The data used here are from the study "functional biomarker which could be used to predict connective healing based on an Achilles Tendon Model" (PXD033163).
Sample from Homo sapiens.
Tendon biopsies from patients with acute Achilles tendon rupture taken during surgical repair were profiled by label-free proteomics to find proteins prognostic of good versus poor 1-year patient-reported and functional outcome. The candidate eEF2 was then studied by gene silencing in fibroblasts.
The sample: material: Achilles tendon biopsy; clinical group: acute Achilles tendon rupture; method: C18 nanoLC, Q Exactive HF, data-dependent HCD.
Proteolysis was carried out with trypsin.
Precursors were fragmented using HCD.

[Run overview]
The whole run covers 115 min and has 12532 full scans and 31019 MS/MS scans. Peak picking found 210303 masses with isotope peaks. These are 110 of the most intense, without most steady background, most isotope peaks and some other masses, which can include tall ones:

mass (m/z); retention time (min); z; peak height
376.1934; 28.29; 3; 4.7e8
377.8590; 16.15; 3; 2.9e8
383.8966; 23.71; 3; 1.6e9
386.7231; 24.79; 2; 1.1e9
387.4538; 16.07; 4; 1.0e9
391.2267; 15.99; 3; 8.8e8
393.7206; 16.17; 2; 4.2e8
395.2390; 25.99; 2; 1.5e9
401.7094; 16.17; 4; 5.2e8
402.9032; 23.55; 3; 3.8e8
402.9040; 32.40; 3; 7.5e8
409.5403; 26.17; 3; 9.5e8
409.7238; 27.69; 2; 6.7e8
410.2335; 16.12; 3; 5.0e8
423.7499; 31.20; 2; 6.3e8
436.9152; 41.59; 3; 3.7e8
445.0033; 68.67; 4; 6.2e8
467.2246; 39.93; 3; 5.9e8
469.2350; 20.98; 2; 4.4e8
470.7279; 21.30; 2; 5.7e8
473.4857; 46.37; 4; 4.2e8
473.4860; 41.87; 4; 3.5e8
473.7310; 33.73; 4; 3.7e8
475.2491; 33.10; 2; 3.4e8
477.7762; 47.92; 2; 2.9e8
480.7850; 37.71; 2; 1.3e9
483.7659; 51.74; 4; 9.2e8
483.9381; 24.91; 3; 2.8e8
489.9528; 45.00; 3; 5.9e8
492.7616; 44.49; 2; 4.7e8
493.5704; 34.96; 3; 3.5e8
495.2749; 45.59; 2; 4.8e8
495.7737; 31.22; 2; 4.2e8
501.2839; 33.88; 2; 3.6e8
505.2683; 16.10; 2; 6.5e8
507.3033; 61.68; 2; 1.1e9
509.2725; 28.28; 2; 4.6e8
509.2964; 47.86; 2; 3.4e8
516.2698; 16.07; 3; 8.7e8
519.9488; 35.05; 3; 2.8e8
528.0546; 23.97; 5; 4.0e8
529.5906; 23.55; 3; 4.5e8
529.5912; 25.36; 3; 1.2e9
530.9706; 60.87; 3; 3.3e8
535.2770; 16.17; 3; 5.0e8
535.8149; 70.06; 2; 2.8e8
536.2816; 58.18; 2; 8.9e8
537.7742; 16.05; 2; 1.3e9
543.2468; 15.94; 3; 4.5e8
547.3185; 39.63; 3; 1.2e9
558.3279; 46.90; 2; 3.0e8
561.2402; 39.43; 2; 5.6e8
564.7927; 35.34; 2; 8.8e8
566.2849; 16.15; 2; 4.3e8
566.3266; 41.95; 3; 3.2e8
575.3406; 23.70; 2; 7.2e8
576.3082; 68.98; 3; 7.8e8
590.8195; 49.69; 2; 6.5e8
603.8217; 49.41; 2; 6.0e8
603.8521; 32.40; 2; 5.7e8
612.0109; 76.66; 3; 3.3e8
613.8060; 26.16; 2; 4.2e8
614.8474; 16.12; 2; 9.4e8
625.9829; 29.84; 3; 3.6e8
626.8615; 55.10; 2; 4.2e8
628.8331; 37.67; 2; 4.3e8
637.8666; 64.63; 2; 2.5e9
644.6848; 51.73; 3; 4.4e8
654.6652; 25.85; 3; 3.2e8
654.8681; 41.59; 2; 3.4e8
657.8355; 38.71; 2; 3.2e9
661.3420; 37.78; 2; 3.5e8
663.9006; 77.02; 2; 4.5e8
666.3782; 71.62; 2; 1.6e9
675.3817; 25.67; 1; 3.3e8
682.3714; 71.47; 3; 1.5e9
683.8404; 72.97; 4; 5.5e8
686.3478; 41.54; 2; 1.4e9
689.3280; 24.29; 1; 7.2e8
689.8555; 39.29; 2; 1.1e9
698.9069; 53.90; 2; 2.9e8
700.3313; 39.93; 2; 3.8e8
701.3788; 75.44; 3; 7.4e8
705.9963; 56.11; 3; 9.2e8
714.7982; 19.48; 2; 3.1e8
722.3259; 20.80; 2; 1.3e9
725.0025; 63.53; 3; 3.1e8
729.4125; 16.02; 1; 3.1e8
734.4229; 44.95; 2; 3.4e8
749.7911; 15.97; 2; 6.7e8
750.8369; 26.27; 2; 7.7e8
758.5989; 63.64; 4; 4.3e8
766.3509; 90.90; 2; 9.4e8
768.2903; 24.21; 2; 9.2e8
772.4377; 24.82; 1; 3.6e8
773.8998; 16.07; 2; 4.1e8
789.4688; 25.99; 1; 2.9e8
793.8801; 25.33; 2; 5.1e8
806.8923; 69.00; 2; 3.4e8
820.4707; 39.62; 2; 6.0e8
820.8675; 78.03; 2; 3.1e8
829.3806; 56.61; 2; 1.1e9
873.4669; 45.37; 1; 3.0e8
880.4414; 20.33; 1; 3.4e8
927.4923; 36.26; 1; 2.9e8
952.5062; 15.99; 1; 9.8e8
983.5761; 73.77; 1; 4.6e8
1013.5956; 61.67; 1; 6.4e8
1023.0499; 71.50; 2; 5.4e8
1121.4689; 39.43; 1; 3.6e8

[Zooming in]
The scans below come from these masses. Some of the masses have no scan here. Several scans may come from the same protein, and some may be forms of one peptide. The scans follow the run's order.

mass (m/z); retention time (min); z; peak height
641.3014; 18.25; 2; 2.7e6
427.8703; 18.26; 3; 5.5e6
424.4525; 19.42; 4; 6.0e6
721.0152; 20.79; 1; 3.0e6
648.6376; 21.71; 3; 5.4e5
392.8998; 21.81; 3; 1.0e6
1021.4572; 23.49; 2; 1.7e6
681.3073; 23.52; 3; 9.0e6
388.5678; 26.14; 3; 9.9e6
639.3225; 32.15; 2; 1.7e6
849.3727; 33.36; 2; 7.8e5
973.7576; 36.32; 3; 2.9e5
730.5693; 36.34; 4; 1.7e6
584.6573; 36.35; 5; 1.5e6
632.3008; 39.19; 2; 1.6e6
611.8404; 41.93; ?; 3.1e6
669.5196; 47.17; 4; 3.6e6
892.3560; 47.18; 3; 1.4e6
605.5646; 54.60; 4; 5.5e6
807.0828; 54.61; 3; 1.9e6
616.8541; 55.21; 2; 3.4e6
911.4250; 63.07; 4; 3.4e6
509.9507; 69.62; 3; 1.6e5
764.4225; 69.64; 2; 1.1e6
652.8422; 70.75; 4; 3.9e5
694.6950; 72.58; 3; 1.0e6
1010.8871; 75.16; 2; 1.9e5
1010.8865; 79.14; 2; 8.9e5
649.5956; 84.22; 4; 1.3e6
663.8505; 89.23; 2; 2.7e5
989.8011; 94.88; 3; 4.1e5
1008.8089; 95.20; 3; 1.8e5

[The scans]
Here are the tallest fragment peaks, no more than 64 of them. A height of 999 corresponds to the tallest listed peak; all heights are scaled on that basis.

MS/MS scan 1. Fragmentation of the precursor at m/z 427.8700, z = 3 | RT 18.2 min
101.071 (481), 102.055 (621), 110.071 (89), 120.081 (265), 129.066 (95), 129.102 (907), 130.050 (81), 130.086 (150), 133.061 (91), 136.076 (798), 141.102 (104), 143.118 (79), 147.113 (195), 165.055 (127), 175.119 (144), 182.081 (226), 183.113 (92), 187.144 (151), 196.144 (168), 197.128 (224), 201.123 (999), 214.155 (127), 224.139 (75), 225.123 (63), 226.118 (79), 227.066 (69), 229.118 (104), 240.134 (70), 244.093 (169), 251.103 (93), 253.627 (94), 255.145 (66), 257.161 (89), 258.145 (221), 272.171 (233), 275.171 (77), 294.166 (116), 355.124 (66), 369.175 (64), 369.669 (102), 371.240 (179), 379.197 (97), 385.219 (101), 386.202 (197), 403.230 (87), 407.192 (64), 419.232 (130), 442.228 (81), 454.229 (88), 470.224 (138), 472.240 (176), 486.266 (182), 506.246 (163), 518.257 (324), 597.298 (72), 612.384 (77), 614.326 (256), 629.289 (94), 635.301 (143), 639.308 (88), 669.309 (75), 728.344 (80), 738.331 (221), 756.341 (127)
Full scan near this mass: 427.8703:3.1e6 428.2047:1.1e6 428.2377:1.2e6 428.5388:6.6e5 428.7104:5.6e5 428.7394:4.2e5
Sequence: DLKDYEDQQK
Chance of being right: 0.99
Assignments: 147.113 (y1) | 275.171 (y2) | 403.230 (y3) | 518.257 (y4) | 229.118 (b2) | 472.240 (b4) | 635.301 (b5) | 129.102 (y1-H2O) | 130.086 (y1-NH3) | 257.161 (y2-H2O) | 258.145 (y2-NH3) | 385.219 (y3-H2O) | 386.202 (y3-NH3) | 629.289 (y5-H2O) | 454.229 (b4-H2O) | 201.123 (a2) | 407.192 (int(KDY)) | 101.071 (immonium Q) | 102.055 (immonium E) | 136.076 (immonium Y)

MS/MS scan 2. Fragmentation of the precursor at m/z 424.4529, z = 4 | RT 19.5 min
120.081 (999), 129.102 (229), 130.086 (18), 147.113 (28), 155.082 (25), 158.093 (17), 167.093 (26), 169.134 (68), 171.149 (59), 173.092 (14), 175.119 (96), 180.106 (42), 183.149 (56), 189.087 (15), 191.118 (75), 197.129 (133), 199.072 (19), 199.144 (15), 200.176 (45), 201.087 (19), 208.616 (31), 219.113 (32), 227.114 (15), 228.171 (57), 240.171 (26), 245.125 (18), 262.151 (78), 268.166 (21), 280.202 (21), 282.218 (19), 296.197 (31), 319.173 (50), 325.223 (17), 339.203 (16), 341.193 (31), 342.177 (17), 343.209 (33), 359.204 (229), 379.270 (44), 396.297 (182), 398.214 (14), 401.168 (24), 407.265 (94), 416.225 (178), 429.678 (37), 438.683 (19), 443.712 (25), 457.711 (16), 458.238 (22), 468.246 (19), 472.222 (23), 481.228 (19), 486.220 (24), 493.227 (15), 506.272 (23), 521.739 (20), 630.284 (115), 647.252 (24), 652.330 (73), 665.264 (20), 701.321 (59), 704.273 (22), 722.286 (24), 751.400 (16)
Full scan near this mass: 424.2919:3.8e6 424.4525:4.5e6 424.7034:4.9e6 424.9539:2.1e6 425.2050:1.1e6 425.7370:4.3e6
Sequence: [Carbamidomethyl]-ESSSHHPGIAEFPSR
Chance of being right: 0.20
Alternative assignments: ESSSHH[Carbamidomethyl]PGIAEFPSR (0.10); ESSSH[Carbamidomethyl]HPGIAEFPSR (0.10)
Assignments, assuming the first: 175.119 (y1) | 262.151 (y2) | 359.204 (y3) | 180.106 (y3++) | 506.272 (y4) | 722.286 (b6) | 438.683 (b8++) | 158.093 (y1-NH3) | 245.125 (y2-NH3) | 341.193 (y3-H2O) | 342.177 (y3-NH3) | 704.273 (b6-H2O) | 401.168 (b7-H2O++) | 429.678 (b8-H2O++) | 486.220 (b9-H2O++) | 521.739 (b10-H2O++) | 155.082 (int(PG)) | 173.092 (int(AE-CO)) | 201.087 (int(AE)) | 268.166 (int(PGI)) | 339.203 (int(PGIA)) | 468.246 (int(PGIAE)) | 120.081 (immonium F)

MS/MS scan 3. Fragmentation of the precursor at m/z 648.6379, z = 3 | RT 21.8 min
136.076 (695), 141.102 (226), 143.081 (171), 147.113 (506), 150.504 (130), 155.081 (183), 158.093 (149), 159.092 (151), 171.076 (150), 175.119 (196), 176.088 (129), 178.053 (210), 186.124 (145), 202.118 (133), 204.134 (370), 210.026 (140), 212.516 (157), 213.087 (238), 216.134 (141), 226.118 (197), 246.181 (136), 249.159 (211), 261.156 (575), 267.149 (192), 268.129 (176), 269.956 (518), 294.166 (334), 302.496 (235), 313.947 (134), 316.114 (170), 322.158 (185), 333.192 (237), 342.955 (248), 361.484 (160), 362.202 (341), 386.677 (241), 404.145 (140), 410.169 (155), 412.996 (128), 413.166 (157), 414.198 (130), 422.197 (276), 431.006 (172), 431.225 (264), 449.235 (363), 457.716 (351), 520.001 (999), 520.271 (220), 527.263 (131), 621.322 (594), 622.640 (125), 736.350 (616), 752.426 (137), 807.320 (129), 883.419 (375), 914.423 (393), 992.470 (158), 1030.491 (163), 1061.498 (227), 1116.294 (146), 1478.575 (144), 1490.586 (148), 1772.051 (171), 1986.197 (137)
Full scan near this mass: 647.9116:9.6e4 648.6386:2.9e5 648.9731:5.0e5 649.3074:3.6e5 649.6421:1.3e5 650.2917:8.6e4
Sequence: none found

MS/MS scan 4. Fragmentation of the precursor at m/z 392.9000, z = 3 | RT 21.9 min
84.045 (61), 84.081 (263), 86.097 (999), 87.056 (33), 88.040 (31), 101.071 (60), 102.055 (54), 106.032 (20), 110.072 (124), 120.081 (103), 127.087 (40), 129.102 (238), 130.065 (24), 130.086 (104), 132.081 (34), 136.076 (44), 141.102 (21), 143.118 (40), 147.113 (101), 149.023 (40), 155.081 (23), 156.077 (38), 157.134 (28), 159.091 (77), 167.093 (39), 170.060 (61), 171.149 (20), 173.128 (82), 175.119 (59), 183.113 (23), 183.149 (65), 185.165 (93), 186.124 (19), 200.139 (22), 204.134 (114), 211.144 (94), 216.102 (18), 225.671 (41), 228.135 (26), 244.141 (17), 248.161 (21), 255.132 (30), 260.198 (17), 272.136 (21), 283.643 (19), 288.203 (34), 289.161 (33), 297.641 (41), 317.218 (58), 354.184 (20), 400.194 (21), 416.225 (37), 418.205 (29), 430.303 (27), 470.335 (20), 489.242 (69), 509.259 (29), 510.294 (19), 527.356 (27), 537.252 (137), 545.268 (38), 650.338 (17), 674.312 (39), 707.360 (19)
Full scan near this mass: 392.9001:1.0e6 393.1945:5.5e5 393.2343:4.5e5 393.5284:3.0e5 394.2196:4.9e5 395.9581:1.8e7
Sequence: DRQH[Carbamidomethyl]LPLIK
Chance of being right: 0.50
Assignments: 147.113 (y1) | 260.198 (y2) | 470.335 (y4) | 272.136 (b2) | 400.194 (b3) | 297.641 (b4++) | 707.360 (b5) | 354.184 (b5++) | 129.102 (y1-H2O) | 130.086 (y1-NH3) | 88.040 (a1) | 244.141 (a2) | 84.045 (immonium Q-NH3) | 84.081 (immonium K-NH3) | 86.097 (immonium L/I) | 101.071 (immonium Q) | 110.072 (immonium H)

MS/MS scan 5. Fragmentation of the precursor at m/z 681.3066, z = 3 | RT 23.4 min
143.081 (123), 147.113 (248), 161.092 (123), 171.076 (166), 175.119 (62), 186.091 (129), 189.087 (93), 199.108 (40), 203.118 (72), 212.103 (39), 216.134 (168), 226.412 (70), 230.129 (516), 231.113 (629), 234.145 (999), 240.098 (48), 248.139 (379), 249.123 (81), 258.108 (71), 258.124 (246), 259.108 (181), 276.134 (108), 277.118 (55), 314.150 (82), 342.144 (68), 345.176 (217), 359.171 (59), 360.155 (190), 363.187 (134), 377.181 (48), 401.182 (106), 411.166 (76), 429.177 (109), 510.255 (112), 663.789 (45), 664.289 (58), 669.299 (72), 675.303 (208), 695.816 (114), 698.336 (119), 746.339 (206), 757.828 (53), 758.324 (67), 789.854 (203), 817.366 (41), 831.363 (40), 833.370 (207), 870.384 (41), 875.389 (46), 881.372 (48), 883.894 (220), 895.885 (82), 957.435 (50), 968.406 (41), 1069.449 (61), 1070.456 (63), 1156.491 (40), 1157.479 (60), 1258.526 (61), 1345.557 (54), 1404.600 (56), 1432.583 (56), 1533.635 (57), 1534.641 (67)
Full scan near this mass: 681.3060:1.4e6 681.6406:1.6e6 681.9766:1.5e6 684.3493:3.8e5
Sequence: QFTSSTSYNRGDSTFESK
Chance of being right: 0.99
Assignments: 147.113 (y1) | 234.145 (y2) | 363.187 (y3) | 510.255 (y4) | 698.336 (y6) | 870.384 (y8) | 695.816 (y12++) | 746.339 (y13++) | 789.854 (y14++) | 833.370 (y15++) | 883.894 (y16++) | 957.435 (y17++) | 276.134 (b2) | 377.181 (b3) | 216.134 (y2-H2O) | 345.176 (y3-H2O) | 875.389 (y16-NH3++) | 258.124 (b2-H2O) | 259.108 (b2-NH3) | 359.171 (b3-H2O) | 360.155 (b3-NH3) | 663.789 (b12-H2O++) | 757.828 (b14-H2O++) | 758.324 (b14-NH3++) | 831.363 (b15-H2O++) | 895.885 (b16-H2O++) | 248.139 (a2) | 675.303 (prec-H2O+++) | 161.092 (int(TS-CO)) | 171.076 (int(TS-H2O)) | 189.087 (int(TS)) | 231.113 (int(FT-H2O)) | 249.123 (int(FT)) | 277.118 (int(FE)) | 664.289 (b12-H2O++ isotope)

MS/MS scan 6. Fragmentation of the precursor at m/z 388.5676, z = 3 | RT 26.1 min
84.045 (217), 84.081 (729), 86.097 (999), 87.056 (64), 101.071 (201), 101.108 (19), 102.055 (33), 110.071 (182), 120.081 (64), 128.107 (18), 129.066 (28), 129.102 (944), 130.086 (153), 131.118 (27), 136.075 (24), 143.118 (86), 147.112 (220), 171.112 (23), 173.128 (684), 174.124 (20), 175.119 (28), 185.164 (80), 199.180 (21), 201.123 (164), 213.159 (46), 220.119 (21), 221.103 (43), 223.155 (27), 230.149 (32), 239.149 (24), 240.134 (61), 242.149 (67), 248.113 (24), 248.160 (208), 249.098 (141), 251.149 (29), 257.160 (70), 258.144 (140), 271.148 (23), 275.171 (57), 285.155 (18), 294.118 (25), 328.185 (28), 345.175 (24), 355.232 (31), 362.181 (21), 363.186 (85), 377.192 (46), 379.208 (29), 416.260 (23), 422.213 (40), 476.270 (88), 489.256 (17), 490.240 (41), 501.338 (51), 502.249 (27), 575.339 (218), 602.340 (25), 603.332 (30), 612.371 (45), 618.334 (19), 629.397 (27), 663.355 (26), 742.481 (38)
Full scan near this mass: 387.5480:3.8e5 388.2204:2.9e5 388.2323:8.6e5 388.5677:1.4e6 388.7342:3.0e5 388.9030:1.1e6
Sequence: [Carbamidomethyl]-VQHIQLLQK
Chance of being right: 0.70
Assignments: 147.112 (y1) | 275.171 (y2) | 501.338 (y4) | 629.397 (y5) | 742.481 (y6) | 285.155 (b2) | 422.213 (b3) | 663.355 (b5) | 130.086 (y1-NH3) | 258.144 (y2-NH3) | 612.371 (y5-NH3) | 129.102 (a1) | 257.160 (a2) | 223.155 (int(HI-CO)) | 242.149 (int(IQ)) | 251.149 (int(HI)) | 355.232 (int(IQL)) | 379.208 (int(QHI)) | 84.045 (immonium Q-NH3) | 84.081 (immonium K-NH3) | 86.097 (immonium L/I) | 101.071 (immonium Q) | 101.108 (immonium K) | 110.071 (immonium H)

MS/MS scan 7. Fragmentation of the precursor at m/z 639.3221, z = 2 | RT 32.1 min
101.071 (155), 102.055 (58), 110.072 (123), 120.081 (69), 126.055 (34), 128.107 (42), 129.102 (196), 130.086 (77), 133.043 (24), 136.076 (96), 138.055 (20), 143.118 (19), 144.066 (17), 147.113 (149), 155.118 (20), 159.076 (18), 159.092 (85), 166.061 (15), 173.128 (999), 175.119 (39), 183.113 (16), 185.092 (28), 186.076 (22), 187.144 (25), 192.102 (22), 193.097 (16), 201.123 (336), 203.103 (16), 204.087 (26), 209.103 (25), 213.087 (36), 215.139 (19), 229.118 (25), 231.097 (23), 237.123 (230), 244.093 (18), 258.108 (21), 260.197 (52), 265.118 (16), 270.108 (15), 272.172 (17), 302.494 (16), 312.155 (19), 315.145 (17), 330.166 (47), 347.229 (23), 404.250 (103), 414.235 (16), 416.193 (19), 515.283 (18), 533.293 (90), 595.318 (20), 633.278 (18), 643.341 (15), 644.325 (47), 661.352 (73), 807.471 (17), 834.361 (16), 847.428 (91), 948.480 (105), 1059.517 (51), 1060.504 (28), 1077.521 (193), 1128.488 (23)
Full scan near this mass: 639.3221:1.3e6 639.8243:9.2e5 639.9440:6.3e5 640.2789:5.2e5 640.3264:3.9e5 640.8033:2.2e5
Sequence: TVETWQEGSLK
Chance of being right: 0.99
Assignments: 147.113 (y1) | 260.197 (y2) | 347.229 (y3) | 404.250 (y4) | 533.293 (y5) | 661.352 (y6) | 847.428 (y7) | 948.480 (y8) | 1077.521 (y9) | 201.123 (b2) | 330.166 (b3) | 129.102 (y1-H2O) | 130.086 (y1-NH3) | 515.283 (y5-H2O) | 643.341 (y6-H2O) | 644.325 (y6-NH3) | 1059.517 (y9-H2O) | 183.113 (b2-H2O) | 312.155 (b3-H2O) | 173.128 (a2) | 203.103 (int(ET-CO)) | 213.087 (int(ET-H2O)) | 229.118 (int(VE)) | 231.097 (int(ET)) | 258.108 (int(QE)) | 315.145 (int(WQ)) | 416.193 (int(TWQ)) | 101.071 (immonium Q) | 102.055 (immonium E) | 159.092 (immonium W)

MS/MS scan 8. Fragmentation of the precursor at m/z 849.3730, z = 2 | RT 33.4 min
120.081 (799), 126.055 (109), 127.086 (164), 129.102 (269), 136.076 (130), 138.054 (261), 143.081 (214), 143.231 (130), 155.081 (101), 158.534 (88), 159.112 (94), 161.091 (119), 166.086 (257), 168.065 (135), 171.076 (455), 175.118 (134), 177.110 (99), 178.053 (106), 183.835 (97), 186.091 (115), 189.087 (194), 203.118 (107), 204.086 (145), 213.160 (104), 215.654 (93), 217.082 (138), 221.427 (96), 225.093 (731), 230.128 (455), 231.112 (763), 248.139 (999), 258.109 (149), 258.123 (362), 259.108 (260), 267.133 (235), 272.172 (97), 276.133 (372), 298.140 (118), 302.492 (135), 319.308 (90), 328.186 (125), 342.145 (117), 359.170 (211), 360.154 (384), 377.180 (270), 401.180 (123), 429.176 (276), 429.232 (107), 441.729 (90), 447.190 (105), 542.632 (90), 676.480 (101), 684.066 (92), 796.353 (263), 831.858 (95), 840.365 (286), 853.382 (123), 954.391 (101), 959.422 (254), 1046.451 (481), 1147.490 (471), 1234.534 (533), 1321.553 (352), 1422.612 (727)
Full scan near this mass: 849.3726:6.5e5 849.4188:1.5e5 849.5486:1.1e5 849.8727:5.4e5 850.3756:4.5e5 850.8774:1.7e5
Compared with scan 5, this peptide measures about 344.17 Da lighter. Shared peaks include scan 5's b2 and b3. Shifted by that mass: scan 5's y4 to 166.086 (y1 here).
Sequence: QFTSSTSYNRGDSTF
Chance of being right: 0.99
Assignments: 166.086 (y1) | 267.133 (y2) | 796.353 (y7) | 959.422 (y8) | 1046.451 (y9) | 1147.490 (y10) | 1234.534 (y11) | 1321.553 (y12) | 1422.612 (y13) | 276.133 (b2) | 377.180 (b3) | 258.123 (b2-H2O) | 259.108 (b2-NH3) | 359.170 (b3-H2O) | 360.154 (b3-NH3) | 447.190 (b4-NH3) | 248.139 (a2) | 840.365 (prec-H2O++) | 161.091 (int(TS-CO)) | 171.076 (int(TS-H2O)) | 189.087 (int(TS)) | 120.081 (immonium F) | 136.076 (immonium Y)

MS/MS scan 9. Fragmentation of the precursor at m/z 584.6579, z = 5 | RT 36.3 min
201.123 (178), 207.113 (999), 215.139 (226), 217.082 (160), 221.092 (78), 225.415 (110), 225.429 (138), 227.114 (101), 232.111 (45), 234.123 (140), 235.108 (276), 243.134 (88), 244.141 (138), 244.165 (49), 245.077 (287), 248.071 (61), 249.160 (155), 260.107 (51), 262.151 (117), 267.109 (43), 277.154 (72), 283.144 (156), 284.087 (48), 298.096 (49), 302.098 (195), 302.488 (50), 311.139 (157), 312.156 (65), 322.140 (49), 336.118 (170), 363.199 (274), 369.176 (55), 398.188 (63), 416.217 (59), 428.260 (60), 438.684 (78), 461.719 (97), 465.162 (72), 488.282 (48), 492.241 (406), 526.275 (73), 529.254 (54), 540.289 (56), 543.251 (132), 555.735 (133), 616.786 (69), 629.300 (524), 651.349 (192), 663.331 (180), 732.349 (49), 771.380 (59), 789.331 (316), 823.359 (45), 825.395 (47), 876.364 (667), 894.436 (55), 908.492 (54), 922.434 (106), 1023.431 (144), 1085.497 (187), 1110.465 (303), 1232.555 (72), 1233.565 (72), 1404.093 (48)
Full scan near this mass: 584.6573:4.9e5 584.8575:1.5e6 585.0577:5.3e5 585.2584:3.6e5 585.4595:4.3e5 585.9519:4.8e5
Sequence: SRPANHC[Carbamidomethyl]VYFYGDEISFSC[Carbamidomethyl]HETSR
Chance of being right: 0.99
Assignments: 262.151 (y2) | 363.199 (y3) | 492.241 (y4) | 629.300 (y5) | 789.331 (y6) | 876.364 (y7) | 438.684 (y7++) | 1023.431 (y8) | 1110.465 (y9) | 555.735 (y9++) | 244.141 (b2) | 526.275 (b5) | 663.331 (b6) | 823.359 (b7) | 922.434 (b8) | 461.719 (b8++) | 1085.497 (b9) | 543.251 (b9++) | 1232.555 (b10) | 616.786 (b10++) | 227.114 (b2-NH3) | 894.436 (a8) | 201.123 (int(IS)) | 207.113 (int(SF-CO)) | 215.139 (int(EI-CO)) | 217.082 (int(DE-CO)) | 221.092 (int(YG)) | 232.111 (int(C[Carbamidomethyl]V-CO)) | 235.108 (int(SF)) | 243.134 (int(EI)) | 245.077 (int(DE)) | 248.071 (int(SC[Carbamidomethyl])) | 260.107 (int(C[Carbamidomethyl]V)) | 267.109 (int(HE)) | 283.144 (int(YF-CO)) | 284.087 (int(GDE-H2O)) | 298.096 (int(HC[Carbamidomethyl])) | 302.098 (int(GDE)) | 311.139 (int(YF)) | 322.140 (int(SFS)) | 336.118 (int(YGD)) | 465.162 (int(YGDE)) | 1233.565 (b10 isotope)

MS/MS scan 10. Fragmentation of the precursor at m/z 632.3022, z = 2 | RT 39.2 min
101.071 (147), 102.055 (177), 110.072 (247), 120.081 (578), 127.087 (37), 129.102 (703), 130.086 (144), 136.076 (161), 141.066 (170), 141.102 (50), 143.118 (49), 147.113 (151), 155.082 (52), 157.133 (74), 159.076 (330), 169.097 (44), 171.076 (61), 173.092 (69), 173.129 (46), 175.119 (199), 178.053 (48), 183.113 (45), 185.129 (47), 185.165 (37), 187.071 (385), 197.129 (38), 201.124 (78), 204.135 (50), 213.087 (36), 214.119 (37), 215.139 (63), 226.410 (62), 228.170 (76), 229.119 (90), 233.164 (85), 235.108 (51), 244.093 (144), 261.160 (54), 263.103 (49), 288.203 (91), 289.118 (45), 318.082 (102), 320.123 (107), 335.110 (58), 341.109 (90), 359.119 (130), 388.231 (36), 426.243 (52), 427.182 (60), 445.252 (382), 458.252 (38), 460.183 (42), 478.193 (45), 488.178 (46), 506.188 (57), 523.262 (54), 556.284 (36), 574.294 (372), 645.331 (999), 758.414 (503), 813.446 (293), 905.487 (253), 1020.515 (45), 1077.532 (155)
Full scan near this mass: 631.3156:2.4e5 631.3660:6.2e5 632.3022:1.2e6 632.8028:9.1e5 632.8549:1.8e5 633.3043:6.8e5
Sequence: GEGDFLAEGGGVR
Chance of being right: 0.99
Assignments: 175.119 (y1) | 388.231 (y4) | 445.252 (y5) | 574.294 (y6) | 645.331 (y7) | 758.414 (y8) | 905.487 (y9) | 1020.515 (y10) | 1077.532 (y11) | 187.071 (b2) | 244.093 (b3) | 359.119 (b4) | 506.188 (b5) | 556.284 (y6-H2O) | 341.109 (b4-H2O) | 488.178 (b5-H2O) | 159.076 (a2) | 478.193 (a5) | 157.133 (int(LA-CO)) | 185.129 (int(LA)) | 214.119 (int(GGV)) | 233.164 (int(FL-CO)) | 235.108 (int(DF-CO)) | 261.160 (int(FL)) | 263.103 (int(DF)) | 320.123 (int(GDF)) | 102.055 (immonium E) | 120.081 (immonium F)

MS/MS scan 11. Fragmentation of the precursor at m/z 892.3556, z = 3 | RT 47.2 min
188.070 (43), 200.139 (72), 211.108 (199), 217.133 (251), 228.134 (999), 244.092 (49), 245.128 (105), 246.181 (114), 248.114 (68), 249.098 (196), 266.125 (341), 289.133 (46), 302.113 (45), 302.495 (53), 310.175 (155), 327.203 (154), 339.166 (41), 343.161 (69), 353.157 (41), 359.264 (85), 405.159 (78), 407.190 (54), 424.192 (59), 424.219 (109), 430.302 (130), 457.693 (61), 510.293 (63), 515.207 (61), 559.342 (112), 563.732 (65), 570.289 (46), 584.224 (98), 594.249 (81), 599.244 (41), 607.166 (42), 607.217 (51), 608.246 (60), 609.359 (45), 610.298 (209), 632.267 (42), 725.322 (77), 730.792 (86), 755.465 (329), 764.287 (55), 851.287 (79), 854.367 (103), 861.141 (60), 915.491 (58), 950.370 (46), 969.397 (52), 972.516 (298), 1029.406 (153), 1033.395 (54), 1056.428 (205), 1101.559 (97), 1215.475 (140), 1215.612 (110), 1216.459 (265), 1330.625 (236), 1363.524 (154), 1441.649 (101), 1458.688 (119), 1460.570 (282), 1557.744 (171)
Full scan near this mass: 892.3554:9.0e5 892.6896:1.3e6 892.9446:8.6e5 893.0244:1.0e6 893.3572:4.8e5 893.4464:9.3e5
Sequence: HQSAC[Carbamidomethyl]KDSDWPFC[Carbamidomethyl]SDEDWNYK
Chance of being right: 0.99
Assignments: 310.175 (y2) | 424.219 (y3) | 610.298 (y4) | 725.322 (y5) | 854.367 (y6) | 969.397 (y7) | 1056.428 (y8) | 1216.459 (y9) | 1363.524 (y10) | 1460.570 (y11) | 730.792 (y11++) | 266.125 (b2) | 353.157 (b3) | 424.192 (b4) | 584.224 (b5) | 457.693 (b8++) | 1029.406 (b9) | 515.207 (b9++) | 1215.475 (b10) | 608.246 (b10++) | 1033.395 (b17++) | 407.190 (y3-NH3) | 248.114 (b2-H2O) | 249.098 (b2-NH3) | 599.244 (b10-H2O++) | 405.159 (int(PFC[Carbamidomethyl])) | 607.217 (int(PFC[Carbamidomethyl]SD))
Probably mixed in: VQVQDNEGC[Carbamidomethyl]PVEALVK (2+, m/z 892.95): 228.134 (b2) | 246.181 (y2) | 327.203 (b3) | 359.264 (y3) | 430.302 (y4) | 559.342 (y5) | 570.289 (b5) | 755.465 (y7) | 915.491 (y8) | 972.516 (y9) | 1101.559 (y10) | 1330.625 (y12) | 1458.688 (y13)

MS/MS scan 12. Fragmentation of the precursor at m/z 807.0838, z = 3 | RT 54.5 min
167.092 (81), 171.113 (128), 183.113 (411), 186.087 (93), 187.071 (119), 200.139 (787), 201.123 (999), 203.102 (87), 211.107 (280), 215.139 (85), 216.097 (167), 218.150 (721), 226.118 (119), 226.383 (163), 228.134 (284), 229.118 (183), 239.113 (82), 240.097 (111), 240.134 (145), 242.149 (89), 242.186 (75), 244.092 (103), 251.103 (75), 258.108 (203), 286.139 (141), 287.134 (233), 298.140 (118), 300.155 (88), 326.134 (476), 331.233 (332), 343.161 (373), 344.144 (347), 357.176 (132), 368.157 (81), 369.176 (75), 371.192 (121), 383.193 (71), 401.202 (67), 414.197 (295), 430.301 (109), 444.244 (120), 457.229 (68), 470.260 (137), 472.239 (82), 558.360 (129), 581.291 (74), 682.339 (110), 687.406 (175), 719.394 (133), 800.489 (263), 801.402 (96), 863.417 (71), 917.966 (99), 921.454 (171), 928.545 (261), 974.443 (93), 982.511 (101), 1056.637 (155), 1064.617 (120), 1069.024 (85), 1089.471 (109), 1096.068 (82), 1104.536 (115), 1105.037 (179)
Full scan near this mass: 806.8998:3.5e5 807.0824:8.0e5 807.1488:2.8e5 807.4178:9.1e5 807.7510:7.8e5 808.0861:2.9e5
Sequence: EVDLKDYEDQQKQLEQVIAK
Chance of being right: 0.99
Assignments: 218.150 (y2) | 331.233 (y3) | 430.301 (y4) | 558.360 (y5) | 687.406 (y6) | 800.489 (y7) | 928.545 (y8) | 1056.637 (y9) | 917.966 (y15++) | 1096.068 (y18++) | 229.118 (b2) | 344.144 (b3) | 457.229 (b4) | 863.417 (b7) | 200.139 (y2-H2O) | 211.107 (b2-H2O) | 326.134 (b3-H2O) | 682.339 (b6-H2O) | 974.443 (b8-H2O) | 1089.471 (b9-H2O) | 201.123 (a2) | 801.402 (prec-NH3+++) | 216.097 (int(DQ-CO)) | 228.134 (int(QV)) | 240.097 (int(EQ-H2O)) | 242.149 (int(QL)) | 242.186 (int(LK)) | 244.092 (int(DQ)) | 258.108 (int(EQ)) | 357.176 (int(EQV)) | 371.192 (int(QLE)) | 470.260 (int(LEQV)) | 472.239 (int(DLKD))

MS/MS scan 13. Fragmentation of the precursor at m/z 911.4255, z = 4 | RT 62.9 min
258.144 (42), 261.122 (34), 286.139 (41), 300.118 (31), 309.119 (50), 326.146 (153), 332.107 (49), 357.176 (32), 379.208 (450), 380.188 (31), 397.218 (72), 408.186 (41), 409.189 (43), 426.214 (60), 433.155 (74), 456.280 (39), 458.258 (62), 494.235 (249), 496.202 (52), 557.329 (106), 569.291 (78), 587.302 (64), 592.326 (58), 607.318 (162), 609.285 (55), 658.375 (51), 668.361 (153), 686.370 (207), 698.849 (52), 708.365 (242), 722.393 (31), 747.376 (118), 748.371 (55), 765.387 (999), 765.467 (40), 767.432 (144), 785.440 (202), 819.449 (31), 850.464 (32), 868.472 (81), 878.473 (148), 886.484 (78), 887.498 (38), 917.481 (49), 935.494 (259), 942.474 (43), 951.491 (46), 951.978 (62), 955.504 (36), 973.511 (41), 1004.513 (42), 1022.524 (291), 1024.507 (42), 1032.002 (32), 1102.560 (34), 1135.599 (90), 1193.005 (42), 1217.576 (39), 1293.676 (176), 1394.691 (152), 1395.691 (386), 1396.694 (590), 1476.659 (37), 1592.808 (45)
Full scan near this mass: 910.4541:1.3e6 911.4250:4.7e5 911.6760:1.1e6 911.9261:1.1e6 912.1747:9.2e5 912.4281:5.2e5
Sequence: no reliable match

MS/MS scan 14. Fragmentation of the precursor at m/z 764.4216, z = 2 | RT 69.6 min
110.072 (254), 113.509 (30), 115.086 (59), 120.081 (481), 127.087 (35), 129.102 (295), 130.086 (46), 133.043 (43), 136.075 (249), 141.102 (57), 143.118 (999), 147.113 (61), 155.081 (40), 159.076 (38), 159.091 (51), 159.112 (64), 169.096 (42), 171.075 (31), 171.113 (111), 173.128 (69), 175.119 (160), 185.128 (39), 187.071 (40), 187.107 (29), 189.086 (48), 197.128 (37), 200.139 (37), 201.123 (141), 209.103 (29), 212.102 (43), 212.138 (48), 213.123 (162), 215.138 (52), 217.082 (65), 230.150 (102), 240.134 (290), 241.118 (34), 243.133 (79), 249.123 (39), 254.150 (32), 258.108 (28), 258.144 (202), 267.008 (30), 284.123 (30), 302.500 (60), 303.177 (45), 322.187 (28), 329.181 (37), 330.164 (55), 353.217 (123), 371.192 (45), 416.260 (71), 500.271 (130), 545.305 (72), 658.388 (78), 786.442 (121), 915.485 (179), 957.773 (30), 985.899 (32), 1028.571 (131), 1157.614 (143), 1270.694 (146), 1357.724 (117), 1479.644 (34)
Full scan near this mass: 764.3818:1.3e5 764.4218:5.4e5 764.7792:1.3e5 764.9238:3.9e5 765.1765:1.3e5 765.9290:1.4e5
Sequence: [Carbamidomethyl]-LSLEIEQLELQR
Chance of being right: 0.85
Assignments: 175.119 (y1) | 303.177 (y2) | 416.260 (y3) | 545.305 (y4) | 658.388 (y5) | 786.442 (y6) | 915.485 (y7) | 1028.571 (y8) | 1157.614 (y9) | 1270.694 (y10) | 1357.724 (y11) | 171.113 (b1) | 258.144 (b2) | 500.271 (b4) | 240.134 (b2-H2O) | 353.217 (b3-H2O) | 143.118 (a1) | 230.150 (a2) | 173.128 (int(SL-CO)) | 201.123 (int(SL)) | 215.138 (int(LE-CO)) | 243.133 (int(LE)) | 258.108 (int(EQ)) | 330.164 (int(SLE)) | 371.192 (int(IEQ))

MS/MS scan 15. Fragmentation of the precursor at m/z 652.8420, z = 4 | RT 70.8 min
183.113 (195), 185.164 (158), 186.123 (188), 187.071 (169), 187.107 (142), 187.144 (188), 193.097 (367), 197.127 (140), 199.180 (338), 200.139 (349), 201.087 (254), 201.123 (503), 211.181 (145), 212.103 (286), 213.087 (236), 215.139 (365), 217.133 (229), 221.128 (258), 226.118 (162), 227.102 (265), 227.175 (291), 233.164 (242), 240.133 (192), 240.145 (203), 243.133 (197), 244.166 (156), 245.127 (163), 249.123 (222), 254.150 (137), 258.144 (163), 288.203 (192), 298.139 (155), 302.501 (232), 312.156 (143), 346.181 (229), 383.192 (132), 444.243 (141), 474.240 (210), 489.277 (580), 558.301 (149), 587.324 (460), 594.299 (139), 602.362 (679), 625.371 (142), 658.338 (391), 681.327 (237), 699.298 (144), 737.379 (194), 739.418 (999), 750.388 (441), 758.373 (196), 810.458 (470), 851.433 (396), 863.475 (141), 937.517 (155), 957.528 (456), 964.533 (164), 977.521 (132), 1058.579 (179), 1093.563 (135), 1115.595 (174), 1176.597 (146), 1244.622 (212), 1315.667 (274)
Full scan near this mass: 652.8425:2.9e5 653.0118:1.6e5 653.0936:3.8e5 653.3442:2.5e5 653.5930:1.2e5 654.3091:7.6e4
Sequence: GLSLTHNQLETVAEGTFAHLSNLR
Chance of being right: 0.99
Assignments: 288.203 (y2) | 489.277 (y4) | 602.362 (y5) | 739.418 (y6) | 810.458 (y7) | 957.528 (y8) | 1058.579 (y9) | 1115.595 (y10) | 558.301 (y10++) | 1244.622 (y11) | 1315.667 (y12) | 658.338 (y12++) | 258.144 (b3) | 851.433 (b8) | 964.533 (b9) | 1093.563 (b10) | 240.133 (b3-H2O) | 1176.597 (b11-H2O)

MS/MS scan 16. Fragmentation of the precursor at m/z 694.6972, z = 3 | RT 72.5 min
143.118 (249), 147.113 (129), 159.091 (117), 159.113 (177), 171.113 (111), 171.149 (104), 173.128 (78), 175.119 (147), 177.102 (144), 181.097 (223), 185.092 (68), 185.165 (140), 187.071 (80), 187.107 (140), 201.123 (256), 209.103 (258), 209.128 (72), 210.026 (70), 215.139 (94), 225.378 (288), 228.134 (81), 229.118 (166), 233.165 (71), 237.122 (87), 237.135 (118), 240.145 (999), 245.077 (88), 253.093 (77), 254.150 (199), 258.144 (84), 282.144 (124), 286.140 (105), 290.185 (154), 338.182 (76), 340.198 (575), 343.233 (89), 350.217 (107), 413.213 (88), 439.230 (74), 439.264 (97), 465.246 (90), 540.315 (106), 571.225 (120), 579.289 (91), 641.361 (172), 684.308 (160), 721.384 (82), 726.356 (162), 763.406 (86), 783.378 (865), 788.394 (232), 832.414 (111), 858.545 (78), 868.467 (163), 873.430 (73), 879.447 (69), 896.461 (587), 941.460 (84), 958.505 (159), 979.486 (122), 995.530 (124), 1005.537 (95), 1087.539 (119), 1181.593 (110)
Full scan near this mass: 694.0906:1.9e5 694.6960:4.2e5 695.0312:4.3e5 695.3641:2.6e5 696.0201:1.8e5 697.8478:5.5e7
Sequence: VIHDNFGIVEGLM[Oxidation]TTVHAI
Chance of being right: 0.99
Assignments: 340.198 (y3) | 439.264 (y4) | 540.315 (y5) | 641.361 (y6) | 788.394 (y7) | 958.505 (y9) | 1087.539 (y10) | 350.217 (b3) | 465.246 (b4) | 579.289 (b5) | 726.356 (b6) | 783.378 (b7) | 896.461 (b8) | 995.530 (b9) | 1181.593 (b11) | 185.165 (a2) | 868.467 (a8) | 286.140 (int(VEG)) | 338.182 (int(TVH)) | 439.230 (int(TTVH))

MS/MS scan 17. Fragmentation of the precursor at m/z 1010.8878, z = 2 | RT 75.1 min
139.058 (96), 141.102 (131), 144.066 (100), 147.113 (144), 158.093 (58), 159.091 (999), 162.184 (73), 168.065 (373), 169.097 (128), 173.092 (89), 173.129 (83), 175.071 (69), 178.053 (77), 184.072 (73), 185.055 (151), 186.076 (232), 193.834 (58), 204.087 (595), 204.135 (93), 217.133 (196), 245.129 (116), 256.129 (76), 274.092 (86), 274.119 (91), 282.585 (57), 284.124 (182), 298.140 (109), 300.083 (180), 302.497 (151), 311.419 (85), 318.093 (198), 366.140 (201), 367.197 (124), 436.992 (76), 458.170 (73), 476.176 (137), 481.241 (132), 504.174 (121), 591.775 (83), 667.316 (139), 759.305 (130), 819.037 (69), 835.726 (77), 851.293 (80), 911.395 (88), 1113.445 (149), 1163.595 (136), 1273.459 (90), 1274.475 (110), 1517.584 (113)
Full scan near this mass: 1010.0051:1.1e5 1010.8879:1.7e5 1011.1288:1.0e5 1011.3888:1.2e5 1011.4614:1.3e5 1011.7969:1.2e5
Sequence: none found

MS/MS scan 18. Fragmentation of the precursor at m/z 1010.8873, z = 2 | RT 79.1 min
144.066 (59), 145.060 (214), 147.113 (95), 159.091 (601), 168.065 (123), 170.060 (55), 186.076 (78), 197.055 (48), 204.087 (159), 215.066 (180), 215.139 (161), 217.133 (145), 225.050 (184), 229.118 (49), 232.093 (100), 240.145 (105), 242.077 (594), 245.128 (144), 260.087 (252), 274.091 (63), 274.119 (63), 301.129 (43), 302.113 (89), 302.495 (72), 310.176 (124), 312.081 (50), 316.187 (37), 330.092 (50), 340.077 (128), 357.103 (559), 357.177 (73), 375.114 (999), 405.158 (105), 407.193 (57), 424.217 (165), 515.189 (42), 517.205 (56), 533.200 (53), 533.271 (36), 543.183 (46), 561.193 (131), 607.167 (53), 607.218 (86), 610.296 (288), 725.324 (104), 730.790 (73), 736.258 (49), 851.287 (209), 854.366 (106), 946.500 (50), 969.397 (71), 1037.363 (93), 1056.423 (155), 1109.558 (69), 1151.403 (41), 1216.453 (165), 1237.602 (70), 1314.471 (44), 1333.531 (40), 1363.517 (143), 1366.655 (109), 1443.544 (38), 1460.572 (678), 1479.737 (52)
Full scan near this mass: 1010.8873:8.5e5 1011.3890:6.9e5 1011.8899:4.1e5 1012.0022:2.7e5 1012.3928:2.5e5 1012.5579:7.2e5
Against scan 11, the neutral mass is about 654.28 Da lighter. Shared peaks include scan 11's y5, y6, y7, y8, y9, y10, y11 and y11++. Moved by the same mass: that scan's b9 to 375.114 (b3 here), b10 to 561.193 (b4 here).
Sequence: [Carbamidomethyl]-DSDWPFC[Carbamidomethyl]SDEDWNYK
Chance of being right: 0.70
Assignments: 147.113 (y1) | 310.176 (y2) | 424.217 (y3) | 610.296 (y4) | 725.324 (y5) | 854.366 (y6) | 969.397 (y7) | 1056.423 (y8) | 1216.453 (y9) | 1363.517 (y10) | 1460.572 (y11) | 730.790 (y11++) | 260.087 (b2) | 375.114 (b3) | 561.193 (b4) | 407.193 (y3-NH3) | 1443.544 (y11-NH3) | 242.077 (b2-H2O) | 357.103 (b3-H2O) | 543.183 (b4-H2O) | 145.060 (a1) | 232.093 (a2) | 533.200 (a4) | 217.133 (int(PF-CO)) | 245.128 (int(PF)) | 274.119 (int(DW-CO)) | 301.129 (int(WN)) | 302.113 (int(DW)) | 405.158 (int(PFC[Carbamidomethyl])) | 607.218 (int(PFC[Carbamidomethyl]SD)) | 736.258 (int(PFC[Carbamidomethyl]SDE)) | 159.091 (immonium W)

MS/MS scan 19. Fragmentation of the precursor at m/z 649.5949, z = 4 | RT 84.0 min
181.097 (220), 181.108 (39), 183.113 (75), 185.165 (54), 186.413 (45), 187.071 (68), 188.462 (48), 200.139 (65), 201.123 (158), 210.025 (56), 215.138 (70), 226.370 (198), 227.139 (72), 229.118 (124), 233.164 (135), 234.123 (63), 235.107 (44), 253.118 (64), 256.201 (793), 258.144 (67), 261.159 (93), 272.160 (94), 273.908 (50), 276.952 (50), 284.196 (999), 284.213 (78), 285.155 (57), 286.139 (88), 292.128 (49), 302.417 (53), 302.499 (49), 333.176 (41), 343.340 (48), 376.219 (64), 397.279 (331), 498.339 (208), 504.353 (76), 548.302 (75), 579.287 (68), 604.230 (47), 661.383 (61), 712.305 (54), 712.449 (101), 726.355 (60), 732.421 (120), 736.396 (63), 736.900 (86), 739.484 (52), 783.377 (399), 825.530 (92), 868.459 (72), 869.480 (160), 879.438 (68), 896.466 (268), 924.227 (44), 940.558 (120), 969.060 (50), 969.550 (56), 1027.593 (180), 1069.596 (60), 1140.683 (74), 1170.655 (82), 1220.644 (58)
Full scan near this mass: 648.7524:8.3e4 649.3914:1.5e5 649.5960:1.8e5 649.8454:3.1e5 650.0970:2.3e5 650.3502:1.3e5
Against scan 16, the neutral mass is about 513.28 Da heavier. The peaks in common include scan 16's b5, b6, b7 and b8.
Sequence: VIHDNFGIVEGLMTTVHAITATQK
Chance of being right: 0.99
Assignments: 376.219 (y3) | 548.302 (y5) | 661.383 (y6) | 732.421 (y7) | 869.480 (y8) | 1069.596 (y10) | 1170.655 (y11) | 736.396 (y14++) | 579.287 (b5) | 726.355 (b6) | 783.377 (b7) | 896.466 (b8) | 258.144 (y2-NH3) | 879.438 (b8-NH3) | 185.165 (a2) | 868.459 (a8) | 286.139 (int(VEG)) | 736.900 (y14++ isotope)

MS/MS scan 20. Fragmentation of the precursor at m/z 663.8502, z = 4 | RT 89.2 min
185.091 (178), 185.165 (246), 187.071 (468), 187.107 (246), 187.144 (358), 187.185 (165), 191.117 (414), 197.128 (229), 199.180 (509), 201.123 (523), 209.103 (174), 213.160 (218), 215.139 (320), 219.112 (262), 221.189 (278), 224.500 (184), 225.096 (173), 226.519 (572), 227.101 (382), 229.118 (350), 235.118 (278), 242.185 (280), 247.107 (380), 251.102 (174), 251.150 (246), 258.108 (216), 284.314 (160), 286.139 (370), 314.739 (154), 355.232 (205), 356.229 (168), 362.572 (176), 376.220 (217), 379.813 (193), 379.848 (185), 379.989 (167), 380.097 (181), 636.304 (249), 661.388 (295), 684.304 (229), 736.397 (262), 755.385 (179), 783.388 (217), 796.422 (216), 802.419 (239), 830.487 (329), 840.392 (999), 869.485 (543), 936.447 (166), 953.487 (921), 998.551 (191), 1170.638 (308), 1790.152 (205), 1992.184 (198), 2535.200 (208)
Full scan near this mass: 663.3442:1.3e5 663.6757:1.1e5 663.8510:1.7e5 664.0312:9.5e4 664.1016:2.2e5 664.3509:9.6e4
Sequence: VIH[Carbamidomethyl]DNFGIVEGLMTTVHAITATQK
Chance of being right: 0.25
Alternative assignments: [Carbamidomethyl]-VIHDNFGIVEGLMTTVHAITATQK (0.10); VIHD[Carbamidomethyl]NFGIVEGLMTTVHAITATQK (0.05)
Assignments, assuming the first: 376.220 (y3) | 661.388 (y6) | 869.485 (y8) | 1170.638 (y11) | 736.397 (y14++) | 213.160 (b2) | 636.304 (b5) | 783.388 (b6) | 840.392 (b7) | 953.487 (b8) | 936.447 (b8-NH3) | 185.165 (a2) | 755.385 (a6) | 286.139 (int(VEG))

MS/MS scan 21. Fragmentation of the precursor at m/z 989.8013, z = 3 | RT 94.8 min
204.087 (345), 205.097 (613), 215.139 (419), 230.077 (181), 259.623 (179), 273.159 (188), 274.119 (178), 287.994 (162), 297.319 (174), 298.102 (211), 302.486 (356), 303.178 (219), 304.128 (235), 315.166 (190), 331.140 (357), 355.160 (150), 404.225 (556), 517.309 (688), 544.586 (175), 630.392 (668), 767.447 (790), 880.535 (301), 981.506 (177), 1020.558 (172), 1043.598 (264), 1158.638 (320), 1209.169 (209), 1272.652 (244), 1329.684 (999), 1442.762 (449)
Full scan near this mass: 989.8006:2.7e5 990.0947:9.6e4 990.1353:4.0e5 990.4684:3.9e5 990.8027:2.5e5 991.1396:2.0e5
Sequence: GFGSLNDEGEGEFWLGNDYLHLLTQR
Chance of being right: 0.99
Assignments: 303.178 (y2) | 404.225 (y3) | 517.309 (y4) | 630.392 (y5) | 767.447 (y6) | 880.535 (y7) | 1043.598 (y8) | 1158.638 (y9) | 1272.652 (y10) | 1329.684 (y11) | 1442.762 (y12) | 981.506 (y16++) | 205.097 (b2) | 331.140 (b4-H2O) | 215.139 (int(LT)) | 230.077 (int(ND)) | 315.166 (int(SLN))

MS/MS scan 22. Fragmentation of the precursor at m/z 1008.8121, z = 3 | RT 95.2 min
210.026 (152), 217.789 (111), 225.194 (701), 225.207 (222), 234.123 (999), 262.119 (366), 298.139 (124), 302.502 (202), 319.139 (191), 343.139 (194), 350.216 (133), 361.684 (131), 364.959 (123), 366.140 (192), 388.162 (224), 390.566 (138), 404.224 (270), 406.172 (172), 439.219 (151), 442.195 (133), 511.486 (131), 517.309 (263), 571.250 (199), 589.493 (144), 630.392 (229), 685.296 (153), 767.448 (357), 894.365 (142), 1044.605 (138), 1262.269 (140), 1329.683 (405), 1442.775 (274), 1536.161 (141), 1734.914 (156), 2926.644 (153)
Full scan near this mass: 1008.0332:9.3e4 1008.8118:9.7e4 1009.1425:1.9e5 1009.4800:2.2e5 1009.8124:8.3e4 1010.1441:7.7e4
Sequence: [Carbamidomethyl]-GFGSLNDEGEGEFWLGNDYLHLLTQR
Chance of being right: 0.40
Assignments: 404.224 (y3) | 517.309 (y4) | 630.392 (y5) | 767.448 (y6) | 1329.683 (y11) | 1442.775 (y12) | 262.119 (b2) | 319.139 (b3) | 406.172 (b4) | 388.162 (b4-H2O) | 234.123 (a2)

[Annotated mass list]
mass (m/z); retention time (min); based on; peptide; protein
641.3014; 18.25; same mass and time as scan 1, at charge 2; DLKDYEDQQK; FGA
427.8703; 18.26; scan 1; DLKDYEDQQK; FGA
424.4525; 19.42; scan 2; [Carbamidomethyl]-ESSSHHPGIAEFPSR (only a guess); FGA, if the peptide is right
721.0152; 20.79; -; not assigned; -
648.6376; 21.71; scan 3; not assigned; -
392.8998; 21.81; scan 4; DRQH[Carbamidomethyl]LPLIK (uncertain); FGA, if the peptide is right
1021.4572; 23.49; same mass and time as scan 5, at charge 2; QFTSSTSYNRGDSTFESK; FGA
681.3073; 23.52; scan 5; QFTSSTSYNRGDSTFESK; FGA
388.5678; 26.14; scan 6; [Carbamidomethyl]-VQHIQLLQK (uncertain); FGA, if the peptide is right
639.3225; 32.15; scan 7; TVETWQEGSLK; GSTP1
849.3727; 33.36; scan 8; QFTSSTSYNRGDSTF; FGA
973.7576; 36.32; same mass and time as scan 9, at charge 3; SRPANHC[Carbamidomethyl]VYFYGDEISFSC[Carbamidomethyl]HETSR; C4BPA
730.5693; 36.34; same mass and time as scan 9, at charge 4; SRPANHC[Carbamidomethyl]VYFYGDEISFSC[Carbamidomethyl]HETSR; C4BPA
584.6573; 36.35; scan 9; SRPANHC[Carbamidomethyl]VYFYGDEISFSC[Carbamidomethyl]HETSR; C4BPA
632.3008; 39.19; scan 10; GEGDFLAEGGGVR; FGA
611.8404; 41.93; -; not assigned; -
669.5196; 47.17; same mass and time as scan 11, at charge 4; HQSAC[Carbamidomethyl]KDSDWPFC[Carbamidomethyl]SDEDWNYK; FGA
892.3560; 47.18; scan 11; HQSAC[Carbamidomethyl]KDSDWPFC[Carbamidomethyl]SDEDWNYK; FGA
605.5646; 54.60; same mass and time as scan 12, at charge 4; EVDLKDYEDQQKQLEQVIAK; FGA
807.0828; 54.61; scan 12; EVDLKDYEDQQKQLEQVIAK; FGA
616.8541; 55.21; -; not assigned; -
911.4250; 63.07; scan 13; not assigned; -
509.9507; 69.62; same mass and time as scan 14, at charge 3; [Carbamidomethyl]-LSLEIEQLELQR; C4BPA
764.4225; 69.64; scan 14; [Carbamidomethyl]-LSLEIEQLELQR; C4BPA
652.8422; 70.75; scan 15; GLSLTHNQLETVAEGTFAHLSNLR; CPN2
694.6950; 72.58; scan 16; VIHDNFGIVEGLM[Oxidation]TTVHAI; GAPDH
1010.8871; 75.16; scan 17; not assigned; -
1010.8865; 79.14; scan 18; [Carbamidomethyl]-DSDWPFC[Carbamidomethyl]SDEDWNYK (uncertain); FGA, if the peptide is right
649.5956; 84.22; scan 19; VIHDNFGIVEGLMTTVHAITATQK; GAPDH
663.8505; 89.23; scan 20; VIH[Carbamidomethyl]DNFGIVEGLMTTVHAITATQK (only a guess); GAPDH, if the peptide is right
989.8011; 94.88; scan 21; GFGSLNDEGEGEFWLGNDYLHLLTQR; FGA
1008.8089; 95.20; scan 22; [Carbamidomethyl]-GFGSLNDEGEGEFWLGNDYLHLLTQR (only a guess); FGA, if the peptide is right

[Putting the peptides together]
- Scans 1, 5, 8, 10, 11, 12 and 21: 7 peptides of Fibrinogen alpha chain (FGA, P02671). These scans cover residues 23-35, 43-63, 191-210, 582-599 and 695-720 of its 866 residues. Scans 2, 4, 6, 18 and 22 may belong here too.
- Scans 9 and 14: 2 peptides of C4b-binding protein alpha chain (C4BPA, P04003). These scans cover residues 381-404 and 574-585 of its 597 residues.
- Scans 16 and 19: 2 peptides of Glyceraldehyde-3-phosphate dehydrogenase (GAPDH, P04406). These scans cover residues 163-186 of its 335 residues. Scan 20 may belong here too.